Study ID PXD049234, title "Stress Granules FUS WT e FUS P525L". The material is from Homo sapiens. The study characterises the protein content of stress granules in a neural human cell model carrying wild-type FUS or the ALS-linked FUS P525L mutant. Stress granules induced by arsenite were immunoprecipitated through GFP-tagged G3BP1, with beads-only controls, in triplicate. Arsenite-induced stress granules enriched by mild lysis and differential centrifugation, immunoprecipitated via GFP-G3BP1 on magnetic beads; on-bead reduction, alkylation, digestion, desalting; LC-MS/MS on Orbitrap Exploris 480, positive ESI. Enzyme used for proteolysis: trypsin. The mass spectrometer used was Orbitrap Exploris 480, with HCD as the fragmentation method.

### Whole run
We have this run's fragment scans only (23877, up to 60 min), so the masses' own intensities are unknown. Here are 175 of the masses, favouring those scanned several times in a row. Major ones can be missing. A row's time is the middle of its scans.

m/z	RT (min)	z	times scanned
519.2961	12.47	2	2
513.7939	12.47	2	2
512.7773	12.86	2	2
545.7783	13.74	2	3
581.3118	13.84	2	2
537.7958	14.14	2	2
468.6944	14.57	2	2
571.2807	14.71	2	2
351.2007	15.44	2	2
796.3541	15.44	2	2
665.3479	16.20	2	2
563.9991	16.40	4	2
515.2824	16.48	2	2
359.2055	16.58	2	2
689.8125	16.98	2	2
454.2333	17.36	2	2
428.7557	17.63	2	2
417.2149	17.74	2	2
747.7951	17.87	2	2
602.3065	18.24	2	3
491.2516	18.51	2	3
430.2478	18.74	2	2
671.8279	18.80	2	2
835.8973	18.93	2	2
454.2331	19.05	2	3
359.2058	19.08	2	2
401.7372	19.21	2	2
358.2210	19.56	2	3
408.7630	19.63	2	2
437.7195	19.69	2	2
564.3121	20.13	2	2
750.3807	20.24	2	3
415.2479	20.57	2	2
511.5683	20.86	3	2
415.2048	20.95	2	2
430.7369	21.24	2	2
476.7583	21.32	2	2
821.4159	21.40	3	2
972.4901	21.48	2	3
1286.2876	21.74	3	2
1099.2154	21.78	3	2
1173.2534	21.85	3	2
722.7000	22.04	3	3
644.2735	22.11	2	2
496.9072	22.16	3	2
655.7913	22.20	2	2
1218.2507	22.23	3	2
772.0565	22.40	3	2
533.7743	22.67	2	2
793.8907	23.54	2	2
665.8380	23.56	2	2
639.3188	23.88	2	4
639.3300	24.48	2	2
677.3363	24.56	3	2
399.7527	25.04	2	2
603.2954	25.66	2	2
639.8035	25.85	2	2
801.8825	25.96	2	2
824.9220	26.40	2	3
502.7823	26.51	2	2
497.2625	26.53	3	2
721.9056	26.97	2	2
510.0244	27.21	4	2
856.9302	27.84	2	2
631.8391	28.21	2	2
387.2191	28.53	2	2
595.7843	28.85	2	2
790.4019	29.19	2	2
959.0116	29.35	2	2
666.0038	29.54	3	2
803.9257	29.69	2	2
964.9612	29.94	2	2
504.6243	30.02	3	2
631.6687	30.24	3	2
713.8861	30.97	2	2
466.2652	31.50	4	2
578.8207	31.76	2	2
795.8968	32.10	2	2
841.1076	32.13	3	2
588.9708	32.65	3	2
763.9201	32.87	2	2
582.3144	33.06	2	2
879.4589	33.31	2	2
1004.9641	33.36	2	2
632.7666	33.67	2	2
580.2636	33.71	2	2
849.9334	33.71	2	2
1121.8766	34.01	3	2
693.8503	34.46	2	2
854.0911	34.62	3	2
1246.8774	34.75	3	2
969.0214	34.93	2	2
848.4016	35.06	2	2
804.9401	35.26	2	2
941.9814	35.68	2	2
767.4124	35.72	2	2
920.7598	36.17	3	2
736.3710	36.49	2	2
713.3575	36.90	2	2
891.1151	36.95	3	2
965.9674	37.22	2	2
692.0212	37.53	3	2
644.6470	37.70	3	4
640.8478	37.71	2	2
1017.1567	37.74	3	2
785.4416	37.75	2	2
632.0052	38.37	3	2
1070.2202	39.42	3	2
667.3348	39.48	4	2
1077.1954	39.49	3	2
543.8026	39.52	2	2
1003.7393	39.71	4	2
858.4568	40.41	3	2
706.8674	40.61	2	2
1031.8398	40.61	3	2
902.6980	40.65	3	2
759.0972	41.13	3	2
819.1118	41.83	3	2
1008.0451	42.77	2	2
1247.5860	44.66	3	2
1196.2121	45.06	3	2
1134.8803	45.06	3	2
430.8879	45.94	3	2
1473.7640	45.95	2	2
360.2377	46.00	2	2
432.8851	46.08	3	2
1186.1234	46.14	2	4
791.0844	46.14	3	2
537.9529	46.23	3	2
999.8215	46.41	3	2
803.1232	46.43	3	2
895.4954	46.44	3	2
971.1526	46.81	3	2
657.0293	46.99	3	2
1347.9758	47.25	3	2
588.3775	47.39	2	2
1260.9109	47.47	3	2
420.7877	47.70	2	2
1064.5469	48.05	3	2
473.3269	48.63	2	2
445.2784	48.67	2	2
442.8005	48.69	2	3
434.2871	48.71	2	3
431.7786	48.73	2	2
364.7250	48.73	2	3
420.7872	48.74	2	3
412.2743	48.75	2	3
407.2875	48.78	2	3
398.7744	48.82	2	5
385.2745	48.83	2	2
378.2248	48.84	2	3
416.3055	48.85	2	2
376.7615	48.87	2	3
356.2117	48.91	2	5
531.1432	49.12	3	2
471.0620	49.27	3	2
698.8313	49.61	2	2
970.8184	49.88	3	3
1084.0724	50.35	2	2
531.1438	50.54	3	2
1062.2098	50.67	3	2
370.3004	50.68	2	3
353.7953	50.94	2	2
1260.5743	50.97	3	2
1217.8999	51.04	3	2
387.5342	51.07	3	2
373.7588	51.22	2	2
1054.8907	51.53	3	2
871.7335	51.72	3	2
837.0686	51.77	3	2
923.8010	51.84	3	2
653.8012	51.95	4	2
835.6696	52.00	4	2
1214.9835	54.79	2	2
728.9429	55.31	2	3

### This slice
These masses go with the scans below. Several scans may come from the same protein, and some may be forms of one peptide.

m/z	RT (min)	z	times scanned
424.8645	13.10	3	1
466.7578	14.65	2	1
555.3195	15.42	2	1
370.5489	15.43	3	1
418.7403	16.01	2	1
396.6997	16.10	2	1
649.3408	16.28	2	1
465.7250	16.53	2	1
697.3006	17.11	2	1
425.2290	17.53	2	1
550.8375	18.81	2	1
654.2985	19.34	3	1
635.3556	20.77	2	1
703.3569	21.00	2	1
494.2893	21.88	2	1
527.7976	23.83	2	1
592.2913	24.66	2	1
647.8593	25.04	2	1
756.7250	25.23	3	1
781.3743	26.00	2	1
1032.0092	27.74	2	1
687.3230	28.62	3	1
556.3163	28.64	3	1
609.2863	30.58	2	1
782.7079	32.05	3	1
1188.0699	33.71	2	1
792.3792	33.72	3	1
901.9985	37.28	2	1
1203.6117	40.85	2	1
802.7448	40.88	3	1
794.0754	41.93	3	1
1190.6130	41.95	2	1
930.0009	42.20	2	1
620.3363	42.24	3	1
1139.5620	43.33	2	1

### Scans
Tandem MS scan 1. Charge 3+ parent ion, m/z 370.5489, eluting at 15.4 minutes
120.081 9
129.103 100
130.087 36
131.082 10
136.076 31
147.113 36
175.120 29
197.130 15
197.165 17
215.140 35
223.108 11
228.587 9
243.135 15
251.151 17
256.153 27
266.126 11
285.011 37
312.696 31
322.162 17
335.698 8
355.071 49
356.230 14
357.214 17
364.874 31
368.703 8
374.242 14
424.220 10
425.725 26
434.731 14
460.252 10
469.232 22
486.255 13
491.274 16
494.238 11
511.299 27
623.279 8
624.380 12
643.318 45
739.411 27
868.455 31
Ion assignments: y1 +K at 147.113, y3 +QV at 374.242, y4 +H at 511.299, y4++ at 256.153, y5 +L at 624.380, y5++ at 312.696, y6 +D at 739.411, y7 +E at 868.455, y7++ at 434.731, y8++ +I at 491.274, b4 at 486.255, b6++ +LH at 368.703, y1-H2O at 129.103, y1-NH3 at 130.087, y3-H2O at 356.230, y3-NH3 at 357.214, y7-H2O++ at 425.725, b4-NH3 at 469.232, b7-NH3++ at 424.220, precursor-NH3+++ at 364.874, internal IE-CO at 215.140, internal IE at 243.135, internal LH at 251.151, internal HQ at 266.126, internal DLHQ at 494.238
First choice: KIEDLHQVK (confidence 99%)
Source protein: Centrosomal protein of 152 kDa (CEP152, O94986)

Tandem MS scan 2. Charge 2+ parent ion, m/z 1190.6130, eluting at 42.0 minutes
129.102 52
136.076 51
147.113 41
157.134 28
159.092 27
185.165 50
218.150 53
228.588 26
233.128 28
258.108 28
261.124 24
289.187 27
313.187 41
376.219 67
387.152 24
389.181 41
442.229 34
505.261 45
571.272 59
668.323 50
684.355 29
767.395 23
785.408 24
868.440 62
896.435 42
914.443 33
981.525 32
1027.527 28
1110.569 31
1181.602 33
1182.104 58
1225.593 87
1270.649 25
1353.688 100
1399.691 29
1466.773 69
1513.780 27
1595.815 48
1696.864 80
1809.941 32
Ion assignments: y1 +K at 147.113, y2 +A at 218.150, y3 +A at 289.187, y4 +S at 376.219, y5 +E at 505.261, y6 +Y at 668.323, y8 +SL at 868.440, y9 +I at 981.525, y10 +E at 1110.569, y11 +D at 1225.593, y12 +K at 1353.688, y13 +L at 1466.773, y14 +E at 1595.815, y15 +T at 1696.864, y16 +L at 1809.941, b3 +ALQ at 313.187, b4 +E at 442.229, b5 +E at 571.272, b6 +L at 684.355, b7 +T at 785.408, b8 +E at 914.443, b9 +L at 1027.527, b11 +KD at 1270.649, b12 +E at 1399.691, y1-H2O at 129.102, b7-H2O at 767.395, b8-H2O at 896.435, a2 at 157.134, precursor-H2O++ at 1181.602, precursor-NH3++ at 1182.104, internal QE at 258.108, internal QEE at 387.152, immonium Y at 136.076
First choice: ALQEELTELKDEISLYESAAK (confidence 99%)
Source protein: Centrosomal protein of 152 kDa (CEP152, O94986)

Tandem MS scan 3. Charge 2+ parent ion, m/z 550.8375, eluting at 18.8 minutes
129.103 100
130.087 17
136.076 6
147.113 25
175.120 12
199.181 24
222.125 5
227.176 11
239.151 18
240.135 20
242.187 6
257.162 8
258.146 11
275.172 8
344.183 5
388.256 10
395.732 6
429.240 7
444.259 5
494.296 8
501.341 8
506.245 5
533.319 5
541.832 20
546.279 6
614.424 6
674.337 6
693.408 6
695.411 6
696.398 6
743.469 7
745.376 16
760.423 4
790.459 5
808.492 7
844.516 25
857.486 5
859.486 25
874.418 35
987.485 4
Ion assignments: y1 +K at 147.113, y2 +Q at 275.172, y3 +L at 388.256, y4 +L at 501.341, y5 +L at 614.424, y6 +E at 743.469, y7 +T at 844.516, b2 +QK at 257.162, y1-H2O at 129.103, y1-NH3 at 130.087, y2-NH3 at 258.146, b2-H2O at 239.151, b2-NH3 at 240.135, b6-H2O at 695.411, b6-NH3 at 696.398, b7-H2O at 808.492, precursor-H2O++ at 541.832, internal TEL at 344.183
First choice: QKTELLLQK (confidence 99%)
Source protein: Centrosomal protein of 152 kDa (CEP152, O94986)

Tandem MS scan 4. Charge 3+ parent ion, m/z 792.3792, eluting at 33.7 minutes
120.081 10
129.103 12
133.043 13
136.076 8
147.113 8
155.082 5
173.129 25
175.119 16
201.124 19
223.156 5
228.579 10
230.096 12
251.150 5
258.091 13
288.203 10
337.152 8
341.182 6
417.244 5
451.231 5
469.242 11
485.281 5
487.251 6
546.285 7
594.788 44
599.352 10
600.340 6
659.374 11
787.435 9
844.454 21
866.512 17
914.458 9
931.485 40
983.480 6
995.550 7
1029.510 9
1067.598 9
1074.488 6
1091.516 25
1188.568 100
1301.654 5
Ion assignments: y1 +R at 175.119, y2 +L at 288.203, y3 +E at 417.244, y4 +E at 546.285, y5 +L at 659.374, y7 +GA at 787.435, y8 +G at 844.454, y9 +S at 931.485, y10 +C(cam) at 1091.516, y11 +P at 1188.568, y11++ at 594.788, y12 +L at 1301.654, b2 +SL at 201.124, b6 at 487.251, b7 +I at 600.340, b10 +ENA at 914.458, b11 +C(cam) at 1074.488, b4-H2O at 341.182, b6-H2O at 469.242, a2 at 173.129, internal PC(cam)-CO at 230.096, internal PC(cam) at 258.091, immonium C(cam) at 133.043
First choice: SLSAGAIENAC(cam)LPC(cam)SGGALEELR (confidence 99%)
Source protein: Centrosomal protein of 152 kDa (CEP152, O94986)

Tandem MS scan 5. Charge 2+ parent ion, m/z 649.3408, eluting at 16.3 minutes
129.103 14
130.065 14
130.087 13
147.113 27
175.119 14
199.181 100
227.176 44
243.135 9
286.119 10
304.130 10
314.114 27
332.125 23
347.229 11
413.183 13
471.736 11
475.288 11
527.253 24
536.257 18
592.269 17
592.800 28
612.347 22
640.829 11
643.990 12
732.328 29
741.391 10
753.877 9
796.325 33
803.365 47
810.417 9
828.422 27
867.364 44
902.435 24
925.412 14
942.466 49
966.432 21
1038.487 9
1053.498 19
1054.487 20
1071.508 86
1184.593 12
Ion assignments: y1 +K at 147.113, y3 +SI at 347.229, y4 +Q at 475.288, y5 +H at 612.347, y6 +E at 741.391, y7 +S at 828.422, y8 +N at 942.466, y8++ at 471.736, y9 +E at 1071.508, y9++ at 536.257, y10 +L at 1184.593, y10++ at 592.800, b2 +LL at 227.176, b9 at 1038.487, y1-H2O at 129.103, y1-NH3 at 130.087, y7-H2O at 810.417, y9-H2O at 1053.498, y9-NH3 at 1054.487, y9-H2O++ at 527.253, a2 at 199.181, precursor-NH3++ at 640.829, internal LE at 243.135
First choice: LLENSEHQSIK (confidence 99%)
Source protein: Centrosomal protein of 152 kDa (CEP152, O94986)

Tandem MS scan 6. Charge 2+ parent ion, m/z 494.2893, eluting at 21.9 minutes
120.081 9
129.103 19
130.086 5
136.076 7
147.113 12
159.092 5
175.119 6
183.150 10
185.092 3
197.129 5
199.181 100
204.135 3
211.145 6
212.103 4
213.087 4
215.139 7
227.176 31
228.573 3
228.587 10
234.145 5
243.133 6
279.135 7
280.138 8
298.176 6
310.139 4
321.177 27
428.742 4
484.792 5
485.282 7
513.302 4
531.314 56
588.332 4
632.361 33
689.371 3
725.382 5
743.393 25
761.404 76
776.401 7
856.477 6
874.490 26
Ion assignments: y1 +K at 147.113, y2 +S at 234.145, y3 +S at 321.177, y5 +PI at 531.314, y6 +T at 632.361, y7 +E at 761.404, y8 +L at 874.490, b2 +LL at 227.176, y1-H2O at 129.103, y1-NH3 at 130.086, y5-H2O at 513.302, y7-H2O at 743.393, y8-H2O at 856.477, y8-H2O++ at 428.742, a2 at 199.181, precursor-H2O++ at 485.282, internal PI-CO at 183.150, internal PI at 211.145, internal LE-CO at 215.139, internal LE at 243.133, internal PIS at 298.176
First choice: LLETPISSK (confidence 99%)
Source protein: Centrosomal protein of 152 kDa (CEP152, O94986)

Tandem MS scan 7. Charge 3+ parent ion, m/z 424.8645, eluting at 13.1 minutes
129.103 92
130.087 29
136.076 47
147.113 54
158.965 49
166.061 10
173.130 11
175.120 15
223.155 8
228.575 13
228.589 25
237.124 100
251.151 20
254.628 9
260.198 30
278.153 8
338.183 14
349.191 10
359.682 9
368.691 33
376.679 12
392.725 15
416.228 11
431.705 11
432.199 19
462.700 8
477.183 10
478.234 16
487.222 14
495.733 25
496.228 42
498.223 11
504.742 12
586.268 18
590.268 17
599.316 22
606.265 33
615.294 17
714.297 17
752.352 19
Ion assignments: y1 +K at 147.113, y2 +M at 278.153, y3 +A at 349.191, y4 +E at 478.234, y5 +H at 615.294, y6 +H at 752.352, y6++ at 376.679, y8++ +QQ at 504.742, y9++ +Y at 586.268, b7++ at 462.700, b8++ +A at 498.223, y1-H2O at 129.103, y1-NH3 at 130.087, y7-H2O++ at 431.705, y7-NH3++ at 432.199, y8-H2O++ at 495.733, y8-NH3++ at 496.228, a2 at 237.124, immonium Y at 136.076
First choice: TYQQHHEAMK (confidence 99%)
Source protein: Centrosomal protein of 152 kDa (CEP152, O94986)

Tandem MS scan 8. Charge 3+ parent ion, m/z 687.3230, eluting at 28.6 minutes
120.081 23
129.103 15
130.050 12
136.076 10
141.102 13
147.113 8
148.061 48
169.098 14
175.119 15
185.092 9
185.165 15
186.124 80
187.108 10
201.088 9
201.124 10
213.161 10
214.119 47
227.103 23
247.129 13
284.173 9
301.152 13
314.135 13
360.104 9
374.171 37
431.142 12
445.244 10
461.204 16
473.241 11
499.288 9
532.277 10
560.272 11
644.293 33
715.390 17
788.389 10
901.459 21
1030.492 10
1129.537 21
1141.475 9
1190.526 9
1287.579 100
Ion assignments: y1 +K at 147.113, y2 +H at 284.173, y7 at 715.390, y9 +GE at 901.459, y10 +E at 1030.492, y11 +C(cam) at 1190.526, y12 +P at 1287.579, y12++ at 644.293, b2 +NV at 214.119, b3 +S at 301.152, y1-H2O at 129.103, a2 at 186.124, internal VS-H2O at 169.098, internal SP at 185.092, internal VS at 187.108, internal PE at 227.103, internal SPE at 314.135, internal PEF at 374.171, internal SPEF at 461.204, internal PEFV at 473.241, immonium F at 120.081
First choice: NVSPEFVPC(cam)EGEGGFGLHK (confidence 99%)
Source protein: Centrosomal protein of 152 kDa (CEP152, O94986)

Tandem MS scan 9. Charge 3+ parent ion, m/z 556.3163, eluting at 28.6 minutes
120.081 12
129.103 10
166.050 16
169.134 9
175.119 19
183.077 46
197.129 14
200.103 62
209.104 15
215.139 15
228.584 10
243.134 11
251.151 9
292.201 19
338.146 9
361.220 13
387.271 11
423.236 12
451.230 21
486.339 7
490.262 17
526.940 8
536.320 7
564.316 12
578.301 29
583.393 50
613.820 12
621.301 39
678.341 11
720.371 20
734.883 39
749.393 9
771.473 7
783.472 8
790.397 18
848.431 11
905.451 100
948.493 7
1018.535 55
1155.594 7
Ion assignments: y1 +R at 175.119, y3 +VI at 387.271, y4 +V at 486.339, y5 +P at 583.393, y5++ at 292.201, b2 +EL at 243.134, a2 at 215.139
First choice: ELELKNEEVPVVIR (confidence 90%)
Source protein: Centrosomal protein of 152 kDa (CEP152, O94986)
Probably mixed in: AQLEAHLGQVMESVR, charge 3, m/z 556.62; its peaks: b2 at 200.103, y3 at 361.220, y4 at 490.262, y5 at 621.301, y6 at 720.371, y7 at 848.431, y8 at 905.451, b9 at 948.493, y9 at 1018.535, y10 at 1155.594

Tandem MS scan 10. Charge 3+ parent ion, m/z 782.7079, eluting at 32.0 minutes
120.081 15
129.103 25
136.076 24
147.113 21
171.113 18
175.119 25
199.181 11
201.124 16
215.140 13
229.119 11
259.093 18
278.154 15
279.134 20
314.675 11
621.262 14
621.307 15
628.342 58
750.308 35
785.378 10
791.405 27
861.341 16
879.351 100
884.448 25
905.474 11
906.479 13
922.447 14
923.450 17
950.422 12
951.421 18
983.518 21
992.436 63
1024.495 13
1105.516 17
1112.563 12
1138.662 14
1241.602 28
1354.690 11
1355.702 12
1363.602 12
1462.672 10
Ion assignments: y1 +K at 147.113, y2 +M at 278.154, y5 +NND at 621.262, y6 +E at 750.308, y7 +E at 879.351, y8 +I at 992.436, y9 +L at 1105.516, y11 +EE at 1363.602, y12 +V at 1462.672, b2 +IG at 171.113, b7 at 785.378, b8 +V at 884.448, b9 +V at 983.518, b10 +E at 1112.563, b11 +E at 1241.602, b11++ at 621.307, b12 +L at 1354.690, y1-H2O at 129.103, y7-H2O at 861.341, internal VE-CO at 201.124, internal VE at 229.119, internal EE at 259.093, b12 13C at 1355.702
First choice: IGEENNKVVEELIEENNDMK (confidence 99%)
Source protein: Centrosomal protein of 152 kDa (CEP152, O94986)

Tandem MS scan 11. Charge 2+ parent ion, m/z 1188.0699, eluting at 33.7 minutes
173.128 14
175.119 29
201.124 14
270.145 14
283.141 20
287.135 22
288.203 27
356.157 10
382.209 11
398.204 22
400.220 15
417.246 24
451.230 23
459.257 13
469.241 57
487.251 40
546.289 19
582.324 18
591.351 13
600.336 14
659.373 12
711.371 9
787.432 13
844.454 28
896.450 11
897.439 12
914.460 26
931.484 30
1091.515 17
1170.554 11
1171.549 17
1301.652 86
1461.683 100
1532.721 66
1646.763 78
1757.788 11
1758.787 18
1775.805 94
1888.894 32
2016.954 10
Same neutral mass as scan 4, in a different charge state and at about the same time. The peaks in common include that scan's y3, y4, y5, y7, y8, y9, y10 and y12.
Ion assignments: y1 +R at 175.119, y2 +L at 288.203, y3 +E at 417.246, y4 +E at 546.289, y5 +L at 659.373, y7 +GA at 787.432, y8 +G at 844.454, y9 +S at 931.484, y10 +C(cam) at 1091.515, y12 +LP at 1301.652, y13 +C(cam) at 1461.683, y14 +A at 1532.721, y15 +N at 1646.763, y16 +E at 1775.805, y17 +I at 1888.894, y19 +GA at 2016.954, b2 +SL at 201.124, b6 at 487.251, b7 +I at 600.336, b10 +ENA at 914.460, y3-NH3 at 400.220, y11-NH3 at 1171.549, y16-H2O at 1757.788, y16-NH3 at 1758.787, b3-H2O at 270.145, b5-H2O at 398.204, b6-H2O at 469.241, b7-H2O at 582.324, b8-H2O at 711.371, b10-H2O at 896.450, b10-NH3 at 897.439, b12-NH3 at 1170.554, a2 at 173.128, a6 at 459.257, internal SAGA at 287.135
First choice: SLSAGAIENAC(cam)LPC(cam)SGGALEELR (confidence 99%)
Source protein: Centrosomal protein of 152 kDa (CEP152, O94986)

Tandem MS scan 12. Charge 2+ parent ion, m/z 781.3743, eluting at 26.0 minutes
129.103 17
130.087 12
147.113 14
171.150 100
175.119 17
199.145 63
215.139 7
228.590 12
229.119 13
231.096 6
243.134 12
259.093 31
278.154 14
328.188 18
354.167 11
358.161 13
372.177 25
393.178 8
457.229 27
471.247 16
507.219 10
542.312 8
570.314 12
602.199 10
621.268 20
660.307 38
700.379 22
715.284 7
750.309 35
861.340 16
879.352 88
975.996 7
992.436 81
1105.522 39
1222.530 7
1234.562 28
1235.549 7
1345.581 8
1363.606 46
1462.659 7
Compared with scan 10, this peptide measures about 784.37 Da lighter. Shared peaks include scan 10's y1, y2, y5, y6, y7, y8, y9 and y11. Shifted by that mass: that scan's b9 to 199.145 (b2 here), b10 to 328.188 (b3 here), b11 to 457.229 (b4 here), b12 to 570.314 (b5 here).
Ion assignments: y1 +K at 147.113, y2 +M at 278.154, y3 +D at 393.178, y4 +N at 507.219, y5 +N at 621.268, y6 +E at 750.309, y7 +E at 879.352, y8 +I at 992.436, y9 +L at 1105.522, y10 +E at 1234.562, y11 +E at 1363.606, b2 +VV at 199.145, b3 +E at 328.188, b4 +E at 457.229, b5 +L at 570.314, y1-H2O at 129.103, y1-NH3 at 130.087, y7-H2O at 861.340, a2 at 171.150, internal EL-CO at 215.139, internal VE at 229.119, internal EE-CO at 231.096, internal EL at 243.134, internal EE at 259.093, internal EEL-H2O at 354.167, internal VEE at 358.161, internal EEL at 372.177, internal VEEL at 471.247
First choice: VVEELIEENNDMK (confidence 99%)
Source protein: Centrosomal protein of 152 kDa (CEP152, O94986)

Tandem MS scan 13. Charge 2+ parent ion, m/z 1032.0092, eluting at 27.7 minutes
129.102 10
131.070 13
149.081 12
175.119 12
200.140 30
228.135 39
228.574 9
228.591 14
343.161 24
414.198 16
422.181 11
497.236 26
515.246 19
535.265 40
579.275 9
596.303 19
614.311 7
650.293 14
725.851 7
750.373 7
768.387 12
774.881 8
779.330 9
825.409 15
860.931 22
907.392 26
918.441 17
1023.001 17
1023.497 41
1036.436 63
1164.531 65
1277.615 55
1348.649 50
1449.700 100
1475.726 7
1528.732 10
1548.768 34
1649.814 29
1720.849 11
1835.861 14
Ion assignments: y1 +R at 175.119, y3 +C(cam)S at 422.181, y4 +I at 535.265, y5 +D at 650.293, y6 +E at 779.330, y7 +Q at 907.392, y8 +E at 1036.436, y9 +K at 1164.531, y10 +L at 1277.615, y11 +A at 1348.649, y12 +T at 1449.700, y13 +V at 1548.768, y13++ at 774.881, y14 +T at 1649.814, y14++ at 825.409, y15 +A at 1720.849, y15++ at 860.931, y16 +D at 1835.861, y16++ at 918.441, b2 +NL at 228.135, b3 +D at 343.161, b4 +A at 414.198, b5 +T at 515.246, b6 +V at 614.311, b14 at 1528.732, b5-H2O at 497.236, b6-H2O at 596.303, b8-H2O at 768.387, a2 at 200.140, precursor-H2O++ at 1023.001, precursor-NH3++ at 1023.497
First choice: NLDATVTALKEQEDIC(cam)SR (confidence 99%)
Source protein: Centrosomal protein of 152 kDa (CEP152, O94986)

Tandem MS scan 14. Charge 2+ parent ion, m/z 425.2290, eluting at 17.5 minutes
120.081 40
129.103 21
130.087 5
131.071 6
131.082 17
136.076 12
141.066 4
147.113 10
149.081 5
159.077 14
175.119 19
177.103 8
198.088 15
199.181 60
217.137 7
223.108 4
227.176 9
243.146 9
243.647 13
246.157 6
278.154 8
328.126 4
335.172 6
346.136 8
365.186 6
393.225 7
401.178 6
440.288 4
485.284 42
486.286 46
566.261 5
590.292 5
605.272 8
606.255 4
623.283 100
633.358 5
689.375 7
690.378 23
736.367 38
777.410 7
Ion assignments: y1 +K at 147.113, y2 +M at 278.154, y3 +S at 365.186, y5 +SN at 566.261, y6 +G at 623.283, y7 +L at 736.367, b2 +LL at 227.176, y1-H2O at 129.103, y1-NH3 at 130.087, y6-H2O at 605.272, y6-NH3 at 606.255, a2 at 199.181, internal GSNS at 346.136
First choice: LLGSNSMK (confidence 99%)
Source protein: Centrosomal protein of 152 kDa (CEP152, O94986)

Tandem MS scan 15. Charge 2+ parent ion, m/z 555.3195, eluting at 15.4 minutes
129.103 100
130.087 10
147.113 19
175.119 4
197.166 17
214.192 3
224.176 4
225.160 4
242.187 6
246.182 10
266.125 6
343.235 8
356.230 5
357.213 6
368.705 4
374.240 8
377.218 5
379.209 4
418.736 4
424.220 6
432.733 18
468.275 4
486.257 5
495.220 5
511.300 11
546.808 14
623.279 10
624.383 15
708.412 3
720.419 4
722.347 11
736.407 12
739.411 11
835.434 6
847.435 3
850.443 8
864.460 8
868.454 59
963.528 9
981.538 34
Same neutral mass as scan 1, in a different charge state and at about the same time. The peaks in common include scan 1's b4, b6++, y1, y3, y4, y5, y6 and y7.
Ion assignments: y1 +K at 147.113, y2 +V at 246.182, y3 +Q at 374.240, y4 +H at 511.300, y5 +L at 624.383, y6 +D at 739.411, y7 +E at 868.454, y8 +I at 981.538, b2 +KI at 242.187, b4 +ED at 486.257, b6 +LH at 736.407, b6++ at 368.705, b7 +Q at 864.460, b7++ at 432.733, b8 +V at 963.528, y1-H2O at 129.103, y1-NH3 at 130.087, y3-H2O at 356.230, y3-NH3 at 357.213, y7-H2O at 850.443, b2-H2O at 224.176, b2-NH3 at 225.160, b7-NH3 at 847.435, b7-NH3++ at 424.220, a2 at 214.192, a3 at 343.235, precursor-NH3++ at 546.808, internal HQ at 266.125, internal LHQ at 379.209, internal EDLH at 495.220
First choice: KIEDLHQVK (confidence 99%)
Source protein: Centrosomal protein of 152 kDa (CEP152, O94986)

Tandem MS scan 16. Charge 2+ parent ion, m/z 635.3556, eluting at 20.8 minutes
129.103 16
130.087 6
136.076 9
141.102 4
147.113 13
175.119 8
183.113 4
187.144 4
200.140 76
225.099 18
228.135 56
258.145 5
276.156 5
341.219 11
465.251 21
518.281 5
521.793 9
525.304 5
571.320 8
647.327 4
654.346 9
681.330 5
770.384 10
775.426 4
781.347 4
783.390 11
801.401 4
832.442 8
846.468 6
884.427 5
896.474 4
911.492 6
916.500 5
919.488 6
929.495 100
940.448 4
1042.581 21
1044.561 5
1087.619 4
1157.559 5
Ion assignments: y1 +K at 147.113, y2 +E at 276.156, y4 +LE at 518.281, y5 +E at 647.327, y6 +K at 775.426, y7 +G at 832.442, y8 +P at 929.495, y8++ at 465.251, y9 +L at 1042.581, y9++ at 521.793, b2 +NI at 228.135, b3 +L at 341.219, y1-H2O at 129.103, y1-NH3 at 130.087, y2-H2O at 258.145, y8-H2O at 911.492, a2 at 200.140, internal PGKEL at 525.304, internal PGKELE at 654.346
First choice: NILPGKELEEK (confidence 99%)
Source protein: Centrosomal protein of 152 kDa (CEP152, O94986)

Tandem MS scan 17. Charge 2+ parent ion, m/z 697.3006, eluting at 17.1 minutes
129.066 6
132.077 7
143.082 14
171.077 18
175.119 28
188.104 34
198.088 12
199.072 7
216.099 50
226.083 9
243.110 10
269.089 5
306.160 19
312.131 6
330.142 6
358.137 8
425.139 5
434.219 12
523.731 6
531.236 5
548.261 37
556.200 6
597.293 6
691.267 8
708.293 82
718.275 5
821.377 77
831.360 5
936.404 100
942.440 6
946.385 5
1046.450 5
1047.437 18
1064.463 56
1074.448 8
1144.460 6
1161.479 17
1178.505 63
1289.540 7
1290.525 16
Ion assignments: y1 +R at 175.119, y2 +M at 306.160, y3 +Q at 434.219, y4 +N at 548.261, y5 +C(cam) at 708.293, y6 +L at 821.377, y7 +D at 936.404, y8 +Q at 1064.463, y9 +N at 1178.505, b2 +NT at 216.099, b3 +N at 330.142, y4-NH3 at 531.236, y5-NH3 at 691.267, y8-H2O at 1046.450, y8-NH3 at 1047.437, y8-H2O++ at 523.731, y9-NH3 at 1161.479, b2-H2O at 198.088, b2-NH3 at 199.072, b3-H2O at 312.131, b5-NH3 at 556.200, a2 at 188.104, internal NQ at 243.110, internal NQD at 358.137
First choice: NTNQDLC(cam)NQMR (confidence 99%)
Source protein: Centrosomal protein of 152 kDa (CEP152, O94986)

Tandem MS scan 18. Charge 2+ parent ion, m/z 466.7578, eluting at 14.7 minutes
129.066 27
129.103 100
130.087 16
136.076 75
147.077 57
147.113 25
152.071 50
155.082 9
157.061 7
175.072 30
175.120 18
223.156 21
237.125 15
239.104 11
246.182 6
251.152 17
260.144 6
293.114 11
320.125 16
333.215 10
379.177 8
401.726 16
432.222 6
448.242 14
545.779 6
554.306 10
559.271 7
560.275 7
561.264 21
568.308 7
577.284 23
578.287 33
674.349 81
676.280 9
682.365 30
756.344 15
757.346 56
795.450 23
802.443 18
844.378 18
Ion assignments: y1 +R at 175.120, y4 +HLE at 554.306, y5 +Q at 682.365, y6 +L at 795.450, b2 +HL at 251.152, a2 at 223.156
First choice: HLQHLER (confidence 90%)
Source protein: Centrosomal protein of 152 kDa (CEP152, O94986) (or a close relative)
Probably mixed in: MKLEQER, charge 2, m/z 467.25; its peaks: b2 at 260.144, y3 at 432.222, y4 at 561.264, y5 at 674.349, y6 at 802.443

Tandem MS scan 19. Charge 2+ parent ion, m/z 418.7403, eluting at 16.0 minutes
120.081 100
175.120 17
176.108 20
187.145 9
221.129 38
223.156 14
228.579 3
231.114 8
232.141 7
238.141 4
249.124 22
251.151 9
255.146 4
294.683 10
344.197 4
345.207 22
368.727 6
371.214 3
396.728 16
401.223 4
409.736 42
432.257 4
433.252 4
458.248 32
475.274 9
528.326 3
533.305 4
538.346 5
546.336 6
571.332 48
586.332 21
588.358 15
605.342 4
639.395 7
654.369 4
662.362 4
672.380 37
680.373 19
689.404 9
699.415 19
Ion assignments: no ion series assigned
First choice: no reliable match

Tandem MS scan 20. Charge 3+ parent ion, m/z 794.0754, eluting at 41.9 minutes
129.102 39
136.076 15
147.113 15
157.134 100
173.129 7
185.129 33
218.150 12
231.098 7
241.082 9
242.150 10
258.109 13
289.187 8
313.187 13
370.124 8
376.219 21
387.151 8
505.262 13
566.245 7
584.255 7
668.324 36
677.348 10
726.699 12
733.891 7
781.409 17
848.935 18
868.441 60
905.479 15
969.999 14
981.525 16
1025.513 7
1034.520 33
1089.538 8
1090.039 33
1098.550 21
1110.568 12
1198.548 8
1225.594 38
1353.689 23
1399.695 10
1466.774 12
The same neutral mass as scan 2, in a different charge state and at about the same time. Recurring here: that scan's y5, y6, y8, y9, y10, y11, y12 and y13.
Ion assignments: y1 +K at 147.113, y2 +A at 218.150, y3 +A at 289.187, y4 +S at 376.219, y5 +E at 505.262, y6 +Y at 668.324, y7 +L at 781.409, y8 +S at 868.441, y9 +I at 981.525, y10 +E at 1110.568, y11 +D at 1225.594, y12 +K at 1353.689, y12++ at 677.348, y13 +L at 1466.774, y13++ at 733.891, y15++ +TE at 848.935, y16++ +L at 905.479, y17++ +E at 969.999, y18++ +E at 1034.520, y19++ +Q at 1098.550, b2 +AL at 185.129, b3 +Q at 313.187, b12 at 1399.695, y1-H2O at 129.102, y18-H2O++ at 1025.513, y19-H2O++ at 1089.538, y19-NH3++ at 1090.039, a2 at 157.134, internal TE at 231.098, internal LQ at 242.150, internal QE at 258.109, internal QEE at 387.151, immonium Y at 136.076
First choice: ALQEELTELKDEISLYESAAK (confidence 99%)
Source protein: Centrosomal protein of 152 kDa (CEP152, O94986)

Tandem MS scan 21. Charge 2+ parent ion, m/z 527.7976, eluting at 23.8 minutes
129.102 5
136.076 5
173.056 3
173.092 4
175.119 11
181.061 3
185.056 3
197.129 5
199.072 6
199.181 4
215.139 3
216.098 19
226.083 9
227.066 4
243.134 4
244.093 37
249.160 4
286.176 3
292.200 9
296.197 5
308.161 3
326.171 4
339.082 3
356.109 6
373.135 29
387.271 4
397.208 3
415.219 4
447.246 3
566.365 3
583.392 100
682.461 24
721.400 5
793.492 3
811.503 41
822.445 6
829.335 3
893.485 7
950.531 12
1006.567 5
Relative to scan 9, the neutral mass is about 612.35 Da lighter. Recurring here: scan 9's y1, y3, y5 and y5++.
Ion assignments: y1 +R at 175.119, y3 +VI at 387.271, y5 +PV at 583.392, y5++ at 292.200, y6 +V at 682.461, y7 +E at 811.503, b2 +NE at 244.093, b3 +E at 373.135, y5-NH3 at 566.365, y7-H2O at 793.492, b2-H2O at 226.083, b2-NH3 at 227.066, b3-NH3 at 356.109, a2 at 216.098, internal VP at 197.129, internal VPV at 296.197, internal EVP-H2O at 308.161, internal EVP at 326.171
First choice: NEEVPVVIR (confidence 99%)
Source protein: Centrosomal protein of 152 kDa (CEP152, O94986)

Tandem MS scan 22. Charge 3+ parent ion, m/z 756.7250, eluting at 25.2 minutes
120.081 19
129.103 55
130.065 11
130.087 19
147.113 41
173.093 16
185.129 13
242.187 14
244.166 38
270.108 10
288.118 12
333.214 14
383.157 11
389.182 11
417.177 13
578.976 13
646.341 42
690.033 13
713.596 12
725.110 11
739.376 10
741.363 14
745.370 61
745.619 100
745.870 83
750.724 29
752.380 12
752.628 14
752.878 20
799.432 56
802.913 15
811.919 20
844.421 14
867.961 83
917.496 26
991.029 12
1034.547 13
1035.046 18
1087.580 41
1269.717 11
Ion assignments: y1 +K at 147.113, y3 +SV at 333.214, y6 +PSE at 646.341, y15++ at 799.432, y16++ +H at 867.961, y17++ +V at 917.496, y18++ +F at 991.029, y19++ +S at 1034.547, y19+++ at 690.033, b3 +EAS at 288.118, b15++ at 811.919, y1-H2O at 129.103, y1-NH3 at 130.087, b3-H2O at 270.108, b4-H2O at 417.177, b15-H2O++ at 802.913, a2 at 173.093, precursor-H2O+++ at 750.724, immonium F at 120.081, y19++ 13C at 1035.046
First choice: EASFVHGRPQGTLEIPSESVK (confidence 90%)
Source protein: Centrosomal protein of 152 kDa (CEP152, O94986)

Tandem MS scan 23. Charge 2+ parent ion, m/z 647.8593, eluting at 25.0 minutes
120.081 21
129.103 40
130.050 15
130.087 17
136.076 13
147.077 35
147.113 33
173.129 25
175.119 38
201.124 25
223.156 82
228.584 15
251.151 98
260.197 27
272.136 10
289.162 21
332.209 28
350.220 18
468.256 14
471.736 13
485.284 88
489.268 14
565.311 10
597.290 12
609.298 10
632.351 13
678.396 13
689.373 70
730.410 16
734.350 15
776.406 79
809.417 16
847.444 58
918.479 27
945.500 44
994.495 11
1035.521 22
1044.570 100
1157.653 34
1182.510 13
Ion assignments: y1 +K at 147.113, y2 +L at 260.197, y4 +ND at 489.268, y6 +LQ at 730.410, y8 +SQ at 945.500, y9 +V at 1044.570, y10 +L at 1157.653, b2 +HL at 251.151, b3 +V at 350.220, b5 +SQ at 565.311, b6 +L at 678.396, b9 +QND at 1035.521, y1-H2O at 129.103, y1-NH3 at 130.087, b3-H2O at 332.209, a2 at 223.156
First choice: HLVSQLQNDLK (confidence 99%)
Source protein: Centrosomal protein of 152 kDa (CEP152, O94986)

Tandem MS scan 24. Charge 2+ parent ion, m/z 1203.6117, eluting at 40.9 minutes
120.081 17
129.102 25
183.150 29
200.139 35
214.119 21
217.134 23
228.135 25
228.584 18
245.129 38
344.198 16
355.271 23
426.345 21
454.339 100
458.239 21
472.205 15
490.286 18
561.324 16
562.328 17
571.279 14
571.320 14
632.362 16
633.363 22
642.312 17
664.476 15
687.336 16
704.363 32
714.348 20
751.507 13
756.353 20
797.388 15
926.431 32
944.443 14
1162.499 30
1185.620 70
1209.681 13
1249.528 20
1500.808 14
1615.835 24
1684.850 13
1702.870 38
Ion assignments: y6 at 704.363, b3 +KLI at 355.271, b4 +V at 454.339, b6 +PL at 664.476, b7 +S at 751.507, b11 at 1209.681, b14 +SGF at 1500.808, b15 +D at 1615.835, b16 +S at 1702.870, y6-NH3 at 687.336, b16-H2O at 1684.850, a4 at 426.345, internal PFV at 344.198, internal PFVN at 458.239, internal PFVNL at 571.320, immonium F at 120.081
First choice: KLIVPLSSQQDSGFDSPFVNLD (confidence 90%)
Source protein: Centrosomal protein of 152 kDa (CEP152, O94986)

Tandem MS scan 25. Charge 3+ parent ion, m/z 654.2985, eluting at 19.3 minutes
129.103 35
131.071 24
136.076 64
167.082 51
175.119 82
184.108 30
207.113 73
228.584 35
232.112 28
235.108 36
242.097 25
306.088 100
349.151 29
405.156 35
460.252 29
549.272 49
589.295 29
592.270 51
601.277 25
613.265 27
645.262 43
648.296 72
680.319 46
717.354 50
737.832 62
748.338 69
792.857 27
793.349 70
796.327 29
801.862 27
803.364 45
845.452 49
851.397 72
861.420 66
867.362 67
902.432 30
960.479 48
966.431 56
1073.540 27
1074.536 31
Ion assignments: y1 +R at 175.119, y4 +AVD at 460.252, y5 +E at 589.295, y6 +Q at 717.354, y7 +K at 845.452, y8 +D at 960.479, y9++ +H at 549.272, y11++ +FD at 680.319, y12++ +D at 737.832, y13++ +Q at 801.862, y14++ +V at 851.397, y13-H2O++ at 792.857, y13-NH3++ at 793.349, b2-H2O at 242.097, a2 at 232.112, precursor-H2O+++ at 648.296
First choice: QMVQDFDHDKQEAVDR (confidence 99%)
Source protein: Centrosomal protein of 152 kDa (CEP152, O94986)

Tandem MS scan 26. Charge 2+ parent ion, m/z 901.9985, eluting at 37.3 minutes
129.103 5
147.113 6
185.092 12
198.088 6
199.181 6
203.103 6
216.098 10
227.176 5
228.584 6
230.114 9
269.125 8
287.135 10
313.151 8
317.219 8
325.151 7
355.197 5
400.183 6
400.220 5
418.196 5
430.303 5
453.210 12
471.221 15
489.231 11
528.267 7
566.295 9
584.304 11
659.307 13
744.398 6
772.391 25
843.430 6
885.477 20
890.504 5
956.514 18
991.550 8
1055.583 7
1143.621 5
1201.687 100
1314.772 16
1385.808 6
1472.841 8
Ion assignments: y1 +K at 147.113, y3 +AV at 317.219, y4 +I at 430.303, y8 at 890.504, y9 +T at 991.550, y11 +PL at 1201.687, y12 +L at 1314.772, y13 +A at 1385.808, y14 +S at 1472.841, b2 +TT at 203.103, b4 +QS at 418.196, b5 +A at 489.231, y1-H2O at 129.103, b2-H2O at 185.092, b3-H2O at 313.151, b4-H2O at 400.183, b5-H2O at 471.221, b6-H2O at 584.304, internal QS-H2O at 198.088, internal LI-CO at 199.181, internal QS at 216.098, internal LI at 227.176, internal TQ at 230.114, internal QSA-H2O at 269.125, internal QSA at 287.135, internal QSAL at 400.220, internal PLTSE at 528.267, internal PLTSEM at 659.307
First choice: TTQSALPLTSEMLIAVK (confidence 99%)
Source protein: Centrosomal protein of 152 kDa (CEP152, O94986)

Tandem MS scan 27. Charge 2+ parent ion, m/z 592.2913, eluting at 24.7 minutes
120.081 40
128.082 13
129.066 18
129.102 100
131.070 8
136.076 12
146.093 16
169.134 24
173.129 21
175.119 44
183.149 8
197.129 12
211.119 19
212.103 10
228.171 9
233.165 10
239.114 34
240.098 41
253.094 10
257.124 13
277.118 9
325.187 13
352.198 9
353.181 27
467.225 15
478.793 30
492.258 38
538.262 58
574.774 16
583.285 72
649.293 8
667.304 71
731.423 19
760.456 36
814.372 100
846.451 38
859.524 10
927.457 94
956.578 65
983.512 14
Ion assignments: y1 +R at 175.119, y3 +YE at 467.225, y4 +A at 538.262, y5 +E at 667.304, y6 +F at 814.372, y7 +L at 927.457, b2 +QQ at 257.124, y5-H2O at 649.293, b2-H2O at 239.114, b2-NH3 at 240.098, b3-H2O at 352.198, b3-NH3 at 353.181, precursor-H2O++ at 583.285, internal FE at 277.118, immonium F at 120.081, immonium Y at 136.076
First choice: QQLFEAYER (confidence 99%)
Source protein: Centrosomal protein of 152 kDa (CEP152, O94986)

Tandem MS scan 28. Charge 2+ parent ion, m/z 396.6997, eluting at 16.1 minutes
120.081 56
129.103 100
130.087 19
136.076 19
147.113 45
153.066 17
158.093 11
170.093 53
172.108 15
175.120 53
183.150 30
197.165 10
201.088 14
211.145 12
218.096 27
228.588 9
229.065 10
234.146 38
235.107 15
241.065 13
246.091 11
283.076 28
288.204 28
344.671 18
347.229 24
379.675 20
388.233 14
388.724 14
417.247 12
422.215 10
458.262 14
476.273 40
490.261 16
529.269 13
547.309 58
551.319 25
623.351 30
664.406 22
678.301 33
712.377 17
Ion assignments: y1 +K at 147.113, y2 +S at 234.146, y3 +L at 347.229, y4 +E at 476.273, y5 +A at 547.309, b2 +NM at 246.091, y1-H2O at 129.103, y1-NH3 at 130.087, y4-H2O at 458.262, b2-NH3 at 229.065, a2 at 218.096
First choice: NMAELSK (confidence 99%)
Source protein: Centrosomal protein of 152 kDa (CEP152, O94986)

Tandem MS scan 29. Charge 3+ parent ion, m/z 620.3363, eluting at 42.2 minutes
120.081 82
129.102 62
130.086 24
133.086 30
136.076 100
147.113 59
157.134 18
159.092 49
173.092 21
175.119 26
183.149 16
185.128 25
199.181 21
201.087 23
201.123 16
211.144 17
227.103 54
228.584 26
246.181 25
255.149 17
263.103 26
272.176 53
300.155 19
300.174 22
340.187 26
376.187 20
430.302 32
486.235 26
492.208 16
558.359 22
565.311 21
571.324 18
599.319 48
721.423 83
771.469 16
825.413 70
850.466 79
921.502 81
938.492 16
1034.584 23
Ion assignments: y1 +K at 147.113, y2 +V at 246.181, y4 +AL at 430.302, y5 +Q at 558.359, y6 +Y at 721.423, y7 +E at 850.466, y8 +A at 921.502, y9 +L at 1034.584, b2 +WL at 300.174, b4 +GE at 486.235, b5 +L at 599.319, b7 +PE at 825.413, b8 +L at 938.492, y1-H2O at 129.102, y1-NH3 at 130.086, a2 at 272.176, a5 at 571.324, internal LA-CO at 157.134, internal AE-CO at 173.092, internal LP-CO at 183.149, internal LA at 185.128, internal AE at 201.087, internal LP at 211.144, internal PE at 227.103, internal LGE at 300.155, internal ELP at 340.187, internal AEYQ at 492.208, immonium Y at 136.076, immonium W at 159.092
First choice: WLGELPELAEYQALVK (confidence 99%)
Source protein: Centrosomal protein of 152 kDa (CEP152, O94986)

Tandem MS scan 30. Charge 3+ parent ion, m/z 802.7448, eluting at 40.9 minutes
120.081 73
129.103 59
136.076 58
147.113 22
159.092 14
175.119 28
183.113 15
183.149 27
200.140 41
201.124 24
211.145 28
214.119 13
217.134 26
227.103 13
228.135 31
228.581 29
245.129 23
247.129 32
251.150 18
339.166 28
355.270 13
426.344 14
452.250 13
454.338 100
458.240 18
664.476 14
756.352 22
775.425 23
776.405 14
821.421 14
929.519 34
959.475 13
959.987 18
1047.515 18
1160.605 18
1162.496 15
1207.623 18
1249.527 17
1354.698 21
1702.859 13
The same neutral mass as scan 24, in a different charge state and at about the same time. The peaks in common include that scan's b3, b4, b6 and b16.
Ion assignments: y2 +LD at 247.129, b3 +KLI at 355.270, b4 +V at 454.338, b6 +PL at 664.476, b16 at 1702.859, a4 at 426.344, internal PFVN at 458.240, immonium F at 120.081
First choice: KLIVPLSSQQDSGFDSPFVNLD (confidence 60%); alternatively another sequence or form (confidence 40%)
Source protein: Centrosomal protein of 152 kDa (CEP152, O94986), if the peptide is right

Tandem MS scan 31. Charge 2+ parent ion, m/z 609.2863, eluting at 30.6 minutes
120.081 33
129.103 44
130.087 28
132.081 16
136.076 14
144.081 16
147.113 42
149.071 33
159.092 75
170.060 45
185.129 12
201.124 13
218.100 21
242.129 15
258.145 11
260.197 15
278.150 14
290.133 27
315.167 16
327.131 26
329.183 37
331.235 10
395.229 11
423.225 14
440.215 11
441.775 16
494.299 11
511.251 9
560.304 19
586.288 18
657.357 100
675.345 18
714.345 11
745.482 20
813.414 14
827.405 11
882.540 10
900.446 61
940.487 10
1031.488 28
Ion assignments: y1 +K at 147.113, y3 +FE at 423.225, y4 +Y at 586.288, y5 +Q at 714.345, y6 +V at 813.414, y7 +S at 900.446, y8 +M at 1031.488, y1-H2O at 129.103, y1-NH3 at 130.087, y2-H2O at 258.145, a2 at 290.133, internal SVQ at 315.167, immonium F at 120.081, immonium Y at 136.076, immonium W at 159.092
First choice: WMSVQYFEK (confidence 99%)
Source protein: Centrosomal protein of 152 kDa (CEP152, O94986)

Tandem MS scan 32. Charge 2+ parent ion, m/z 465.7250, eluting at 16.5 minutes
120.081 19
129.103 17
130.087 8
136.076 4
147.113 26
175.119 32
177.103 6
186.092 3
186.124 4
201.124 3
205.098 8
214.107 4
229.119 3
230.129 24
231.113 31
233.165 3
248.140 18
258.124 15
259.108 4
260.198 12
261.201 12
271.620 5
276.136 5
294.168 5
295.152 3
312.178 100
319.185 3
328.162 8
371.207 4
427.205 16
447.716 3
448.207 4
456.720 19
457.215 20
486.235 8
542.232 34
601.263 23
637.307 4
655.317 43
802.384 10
Ion assignments: y1 +R at 175.119, y2 +H at 312.178, y3 +D at 427.205, y4 +D at 542.232, y4++ at 271.620, y5 +L at 655.317, y5++ at 328.162, y6 +F at 802.384, b2 +QF at 276.136, y2-H2O at 294.168, y2-NH3 at 295.152, y5-H2O at 637.307, b2-H2O at 258.124, b2-NH3 at 259.108, b3-H2O at 371.207, b4-H2O at 486.235, b5-H2O at 601.263, a2 at 248.140, precursor-H2O++ at 456.720, precursor-NH3++ at 457.215, internal LD-CO at 201.124, internal LD at 229.119, immonium F at 120.081
First choice: QFLDDHR (confidence 99%)
Source protein: Centrosomal protein of 152 kDa (CEP152, O94986)

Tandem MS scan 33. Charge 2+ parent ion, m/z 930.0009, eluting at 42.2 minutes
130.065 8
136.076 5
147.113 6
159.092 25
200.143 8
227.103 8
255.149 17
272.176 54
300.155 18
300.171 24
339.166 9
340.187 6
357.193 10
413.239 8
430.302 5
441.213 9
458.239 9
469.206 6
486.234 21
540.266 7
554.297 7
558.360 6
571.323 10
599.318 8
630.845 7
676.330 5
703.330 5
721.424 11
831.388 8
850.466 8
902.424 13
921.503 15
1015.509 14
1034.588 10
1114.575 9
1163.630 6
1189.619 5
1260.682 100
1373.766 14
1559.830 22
The same neutral mass as scan 29, at another charge and at about the same time. Shared peaks include scan 29's b5, y1, y4, y5, y6, y7, y8 and y9.
Ion assignments: y1 +K at 147.113, y4 +ALV at 430.302, y5 +Q at 558.360, y6 +Y at 721.424, y7 +E at 850.466, y8 +A at 921.503, y9 +L at 1034.588, y10 +E at 1163.630, y11 +P at 1260.682, y11++ at 630.845, y12 +L at 1373.766, y14 +GE at 1559.830, b2 +WL at 300.171, b3 +G at 357.193, b4 +E at 486.234, b5 +L at 599.318, a2 at 272.176, a4 at 458.239, a5 at 571.323, internal PE at 227.103, internal LGE at 300.155, internal ELP at 340.187, internal LGEL at 413.239, internal PELAE at 540.266, internal PELAEY at 703.330, immonium Y at 136.076, immonium W at 159.092
First choice: WLGELPELAEYQALVK (confidence 99%)
Source protein: Centrosomal protein of 152 kDa (CEP152, O94986)

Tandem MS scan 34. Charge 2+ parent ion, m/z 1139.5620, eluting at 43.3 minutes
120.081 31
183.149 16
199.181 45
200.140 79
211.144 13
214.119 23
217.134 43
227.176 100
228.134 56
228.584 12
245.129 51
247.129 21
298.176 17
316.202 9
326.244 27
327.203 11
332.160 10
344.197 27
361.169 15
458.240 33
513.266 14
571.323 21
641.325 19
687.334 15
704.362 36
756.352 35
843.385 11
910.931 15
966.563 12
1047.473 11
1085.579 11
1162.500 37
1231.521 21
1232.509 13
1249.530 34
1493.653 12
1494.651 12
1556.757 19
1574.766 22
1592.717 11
Against scan 24, the neutral mass is about 128.10 Da lighter. The peaks in common include that scan's y6. Shifted by that mass: scan 24's b3 to 227.176 (b2 here), b4 to 326.244 (b3 here), b16 to 1574.766 (b15 here).
Ion assignments: y2 +LD at 247.129, y3 +N at 361.169, y6 +PFV at 704.362, b2 +LI at 227.176, b3 +V at 326.244, b9 at 966.563, b15 at 1574.766, y6-NH3 at 687.334, b15-H2O at 1556.757, a2 at 199.181, internal PLS at 298.176, internal VNL at 327.203, internal SPF at 332.160, internal PFV at 344.197, internal PFVN at 458.240, internal PLSSQ at 513.266, internal PFVNL at 571.323, internal PLSSQQ at 641.325, immonium F at 120.081
First choice: LIVPLSSQQDSGFDSPFVNLD (confidence 90%)
Source protein: Centrosomal protein of 152 kDa (CEP152, O94986)

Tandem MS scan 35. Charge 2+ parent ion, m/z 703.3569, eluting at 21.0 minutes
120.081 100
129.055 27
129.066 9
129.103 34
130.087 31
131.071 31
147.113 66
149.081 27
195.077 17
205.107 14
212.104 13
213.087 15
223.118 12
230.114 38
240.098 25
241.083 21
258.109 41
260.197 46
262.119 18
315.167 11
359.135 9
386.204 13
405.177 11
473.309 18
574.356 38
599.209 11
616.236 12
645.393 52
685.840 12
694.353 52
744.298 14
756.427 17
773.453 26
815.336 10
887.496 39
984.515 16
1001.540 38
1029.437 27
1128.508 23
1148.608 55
Ion assignments: y1 +K at 147.113, y2 +I at 260.197, y4 +NV at 473.309, y5 +T at 574.356, y6 +A at 645.393, y7 +Q at 773.453, y8 +N at 887.496, y9 +N at 1001.540, y10 +F at 1148.608, b2 +QE at 258.109, b3 +F at 405.177, y1-H2O at 129.103, y1-NH3 at 130.087, y7-NH3 at 756.427, y9-NH3 at 984.515, b2-H2O at 240.098, b2-NH3 at 241.083, b5-NH3 at 616.236, b6-NH3 at 744.298, b7-NH3 at 815.336, b9-H2O at 1029.437, b10-H2O at 1128.508, a2 at 230.114, precursor-H2O++ at 694.353, internal FN at 262.119, internal TNV at 315.167, internal ATNV at 386.204, immonium F at 120.081
First choice: QEFNNQATNVIK (confidence 99%)
Source protein: Centrosomal protein of 152 kDa (CEP152, O94986)

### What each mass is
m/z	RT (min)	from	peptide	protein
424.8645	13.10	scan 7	TYQQHHEAMK	CEP152
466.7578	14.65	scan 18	HLQHLER	CEP152 (or a close relative)
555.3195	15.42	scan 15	KIEDLHQVK	CEP152
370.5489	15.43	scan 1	KIEDLHQVK	CEP152
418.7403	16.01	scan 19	unknown	-
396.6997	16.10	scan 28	NMAELSK	CEP152
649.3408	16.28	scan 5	LLENSEHQSIK	CEP152
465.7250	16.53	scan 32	QFLDDHR	CEP152
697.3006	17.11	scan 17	NTNQDLC(cam)NQMR	CEP152
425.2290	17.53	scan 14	LLGSNSMK	CEP152
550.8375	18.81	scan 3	QKTELLLQK	CEP152
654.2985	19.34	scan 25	QMVQDFDHDKQEAVDR	CEP152
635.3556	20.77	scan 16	NILPGKELEEK	CEP152
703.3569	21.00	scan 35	QEFNNQATNVIK	CEP152
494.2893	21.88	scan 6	LLETPISSK	CEP152
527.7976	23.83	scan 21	NEEVPVVIR	CEP152
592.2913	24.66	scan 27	QQLFEAYER	CEP152
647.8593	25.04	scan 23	HLVSQLQNDLK	CEP152
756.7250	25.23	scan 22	EASFVHGRPQGTLEIPSESVK	CEP152
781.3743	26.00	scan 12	VVEELIEENNDMK	CEP152
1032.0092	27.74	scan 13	NLDATVTALKEQEDIC(cam)SR	CEP152
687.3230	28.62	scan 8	NVSPEFVPC(cam)EGEGGFGLHK	CEP152
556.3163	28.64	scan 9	ELELKNEEVPVVIR	CEP152
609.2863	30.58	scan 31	WMSVQYFEK	CEP152
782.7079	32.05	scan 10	IGEENNKVVEELIEENNDMK	CEP152
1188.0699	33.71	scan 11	SLSAGAIENAC(cam)LPC(cam)SGGALEELR	CEP152
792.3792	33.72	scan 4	SLSAGAIENAC(cam)LPC(cam)SGGALEELR	CEP152
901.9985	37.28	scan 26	TTQSALPLTSEMLIAVK	CEP152
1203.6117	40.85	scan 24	KLIVPLSSQQDSGFDSPFVNLD	CEP152
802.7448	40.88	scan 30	KLIVPLSSQQDSGFDSPFVNLD (uncertain)	CEP152, if the peptide is right
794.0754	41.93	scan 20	ALQEELTELKDEISLYESAAK	CEP152
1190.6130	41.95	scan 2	ALQEELTELKDEISLYESAAK	CEP152
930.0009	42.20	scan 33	WLGELPELAEYQALVK	CEP152
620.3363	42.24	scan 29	WLGELPELAEYQALVK	CEP152
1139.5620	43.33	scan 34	LIVPLSSQQDSGFDSPFVNLD	CEP152

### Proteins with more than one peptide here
- Scans 1, 2, 3, 4, 5, 6, 7, 8, 9, 10, 11, 12, 13, 14, 15, 16, 17, 18, 20, 21, 22, 23, 24, 25, 26, 27, 28, 29, 31, 32, 33, 34 and 35: 29 peptides of Centrosomal protein of 152 kDa (CEP152, O94986). These scans cover residues 159-170, 380-397, 469-489, 553-560, 562-572, 577-585, 647-673, 677-686, 702-710, 866-881, 920-930, 937-950, 981-987, 1004-1012, 1081-1089, 1117-1123, 1195-1201, 1210-1229, 1245-1267, 1348-1356, 1361-1377, 1422-1432, 1459-1477, 1587-1607 and 1689-1710 of its 1710 residues. 1 of the peptides could also come from a close relative. Scan 30 may belong here too.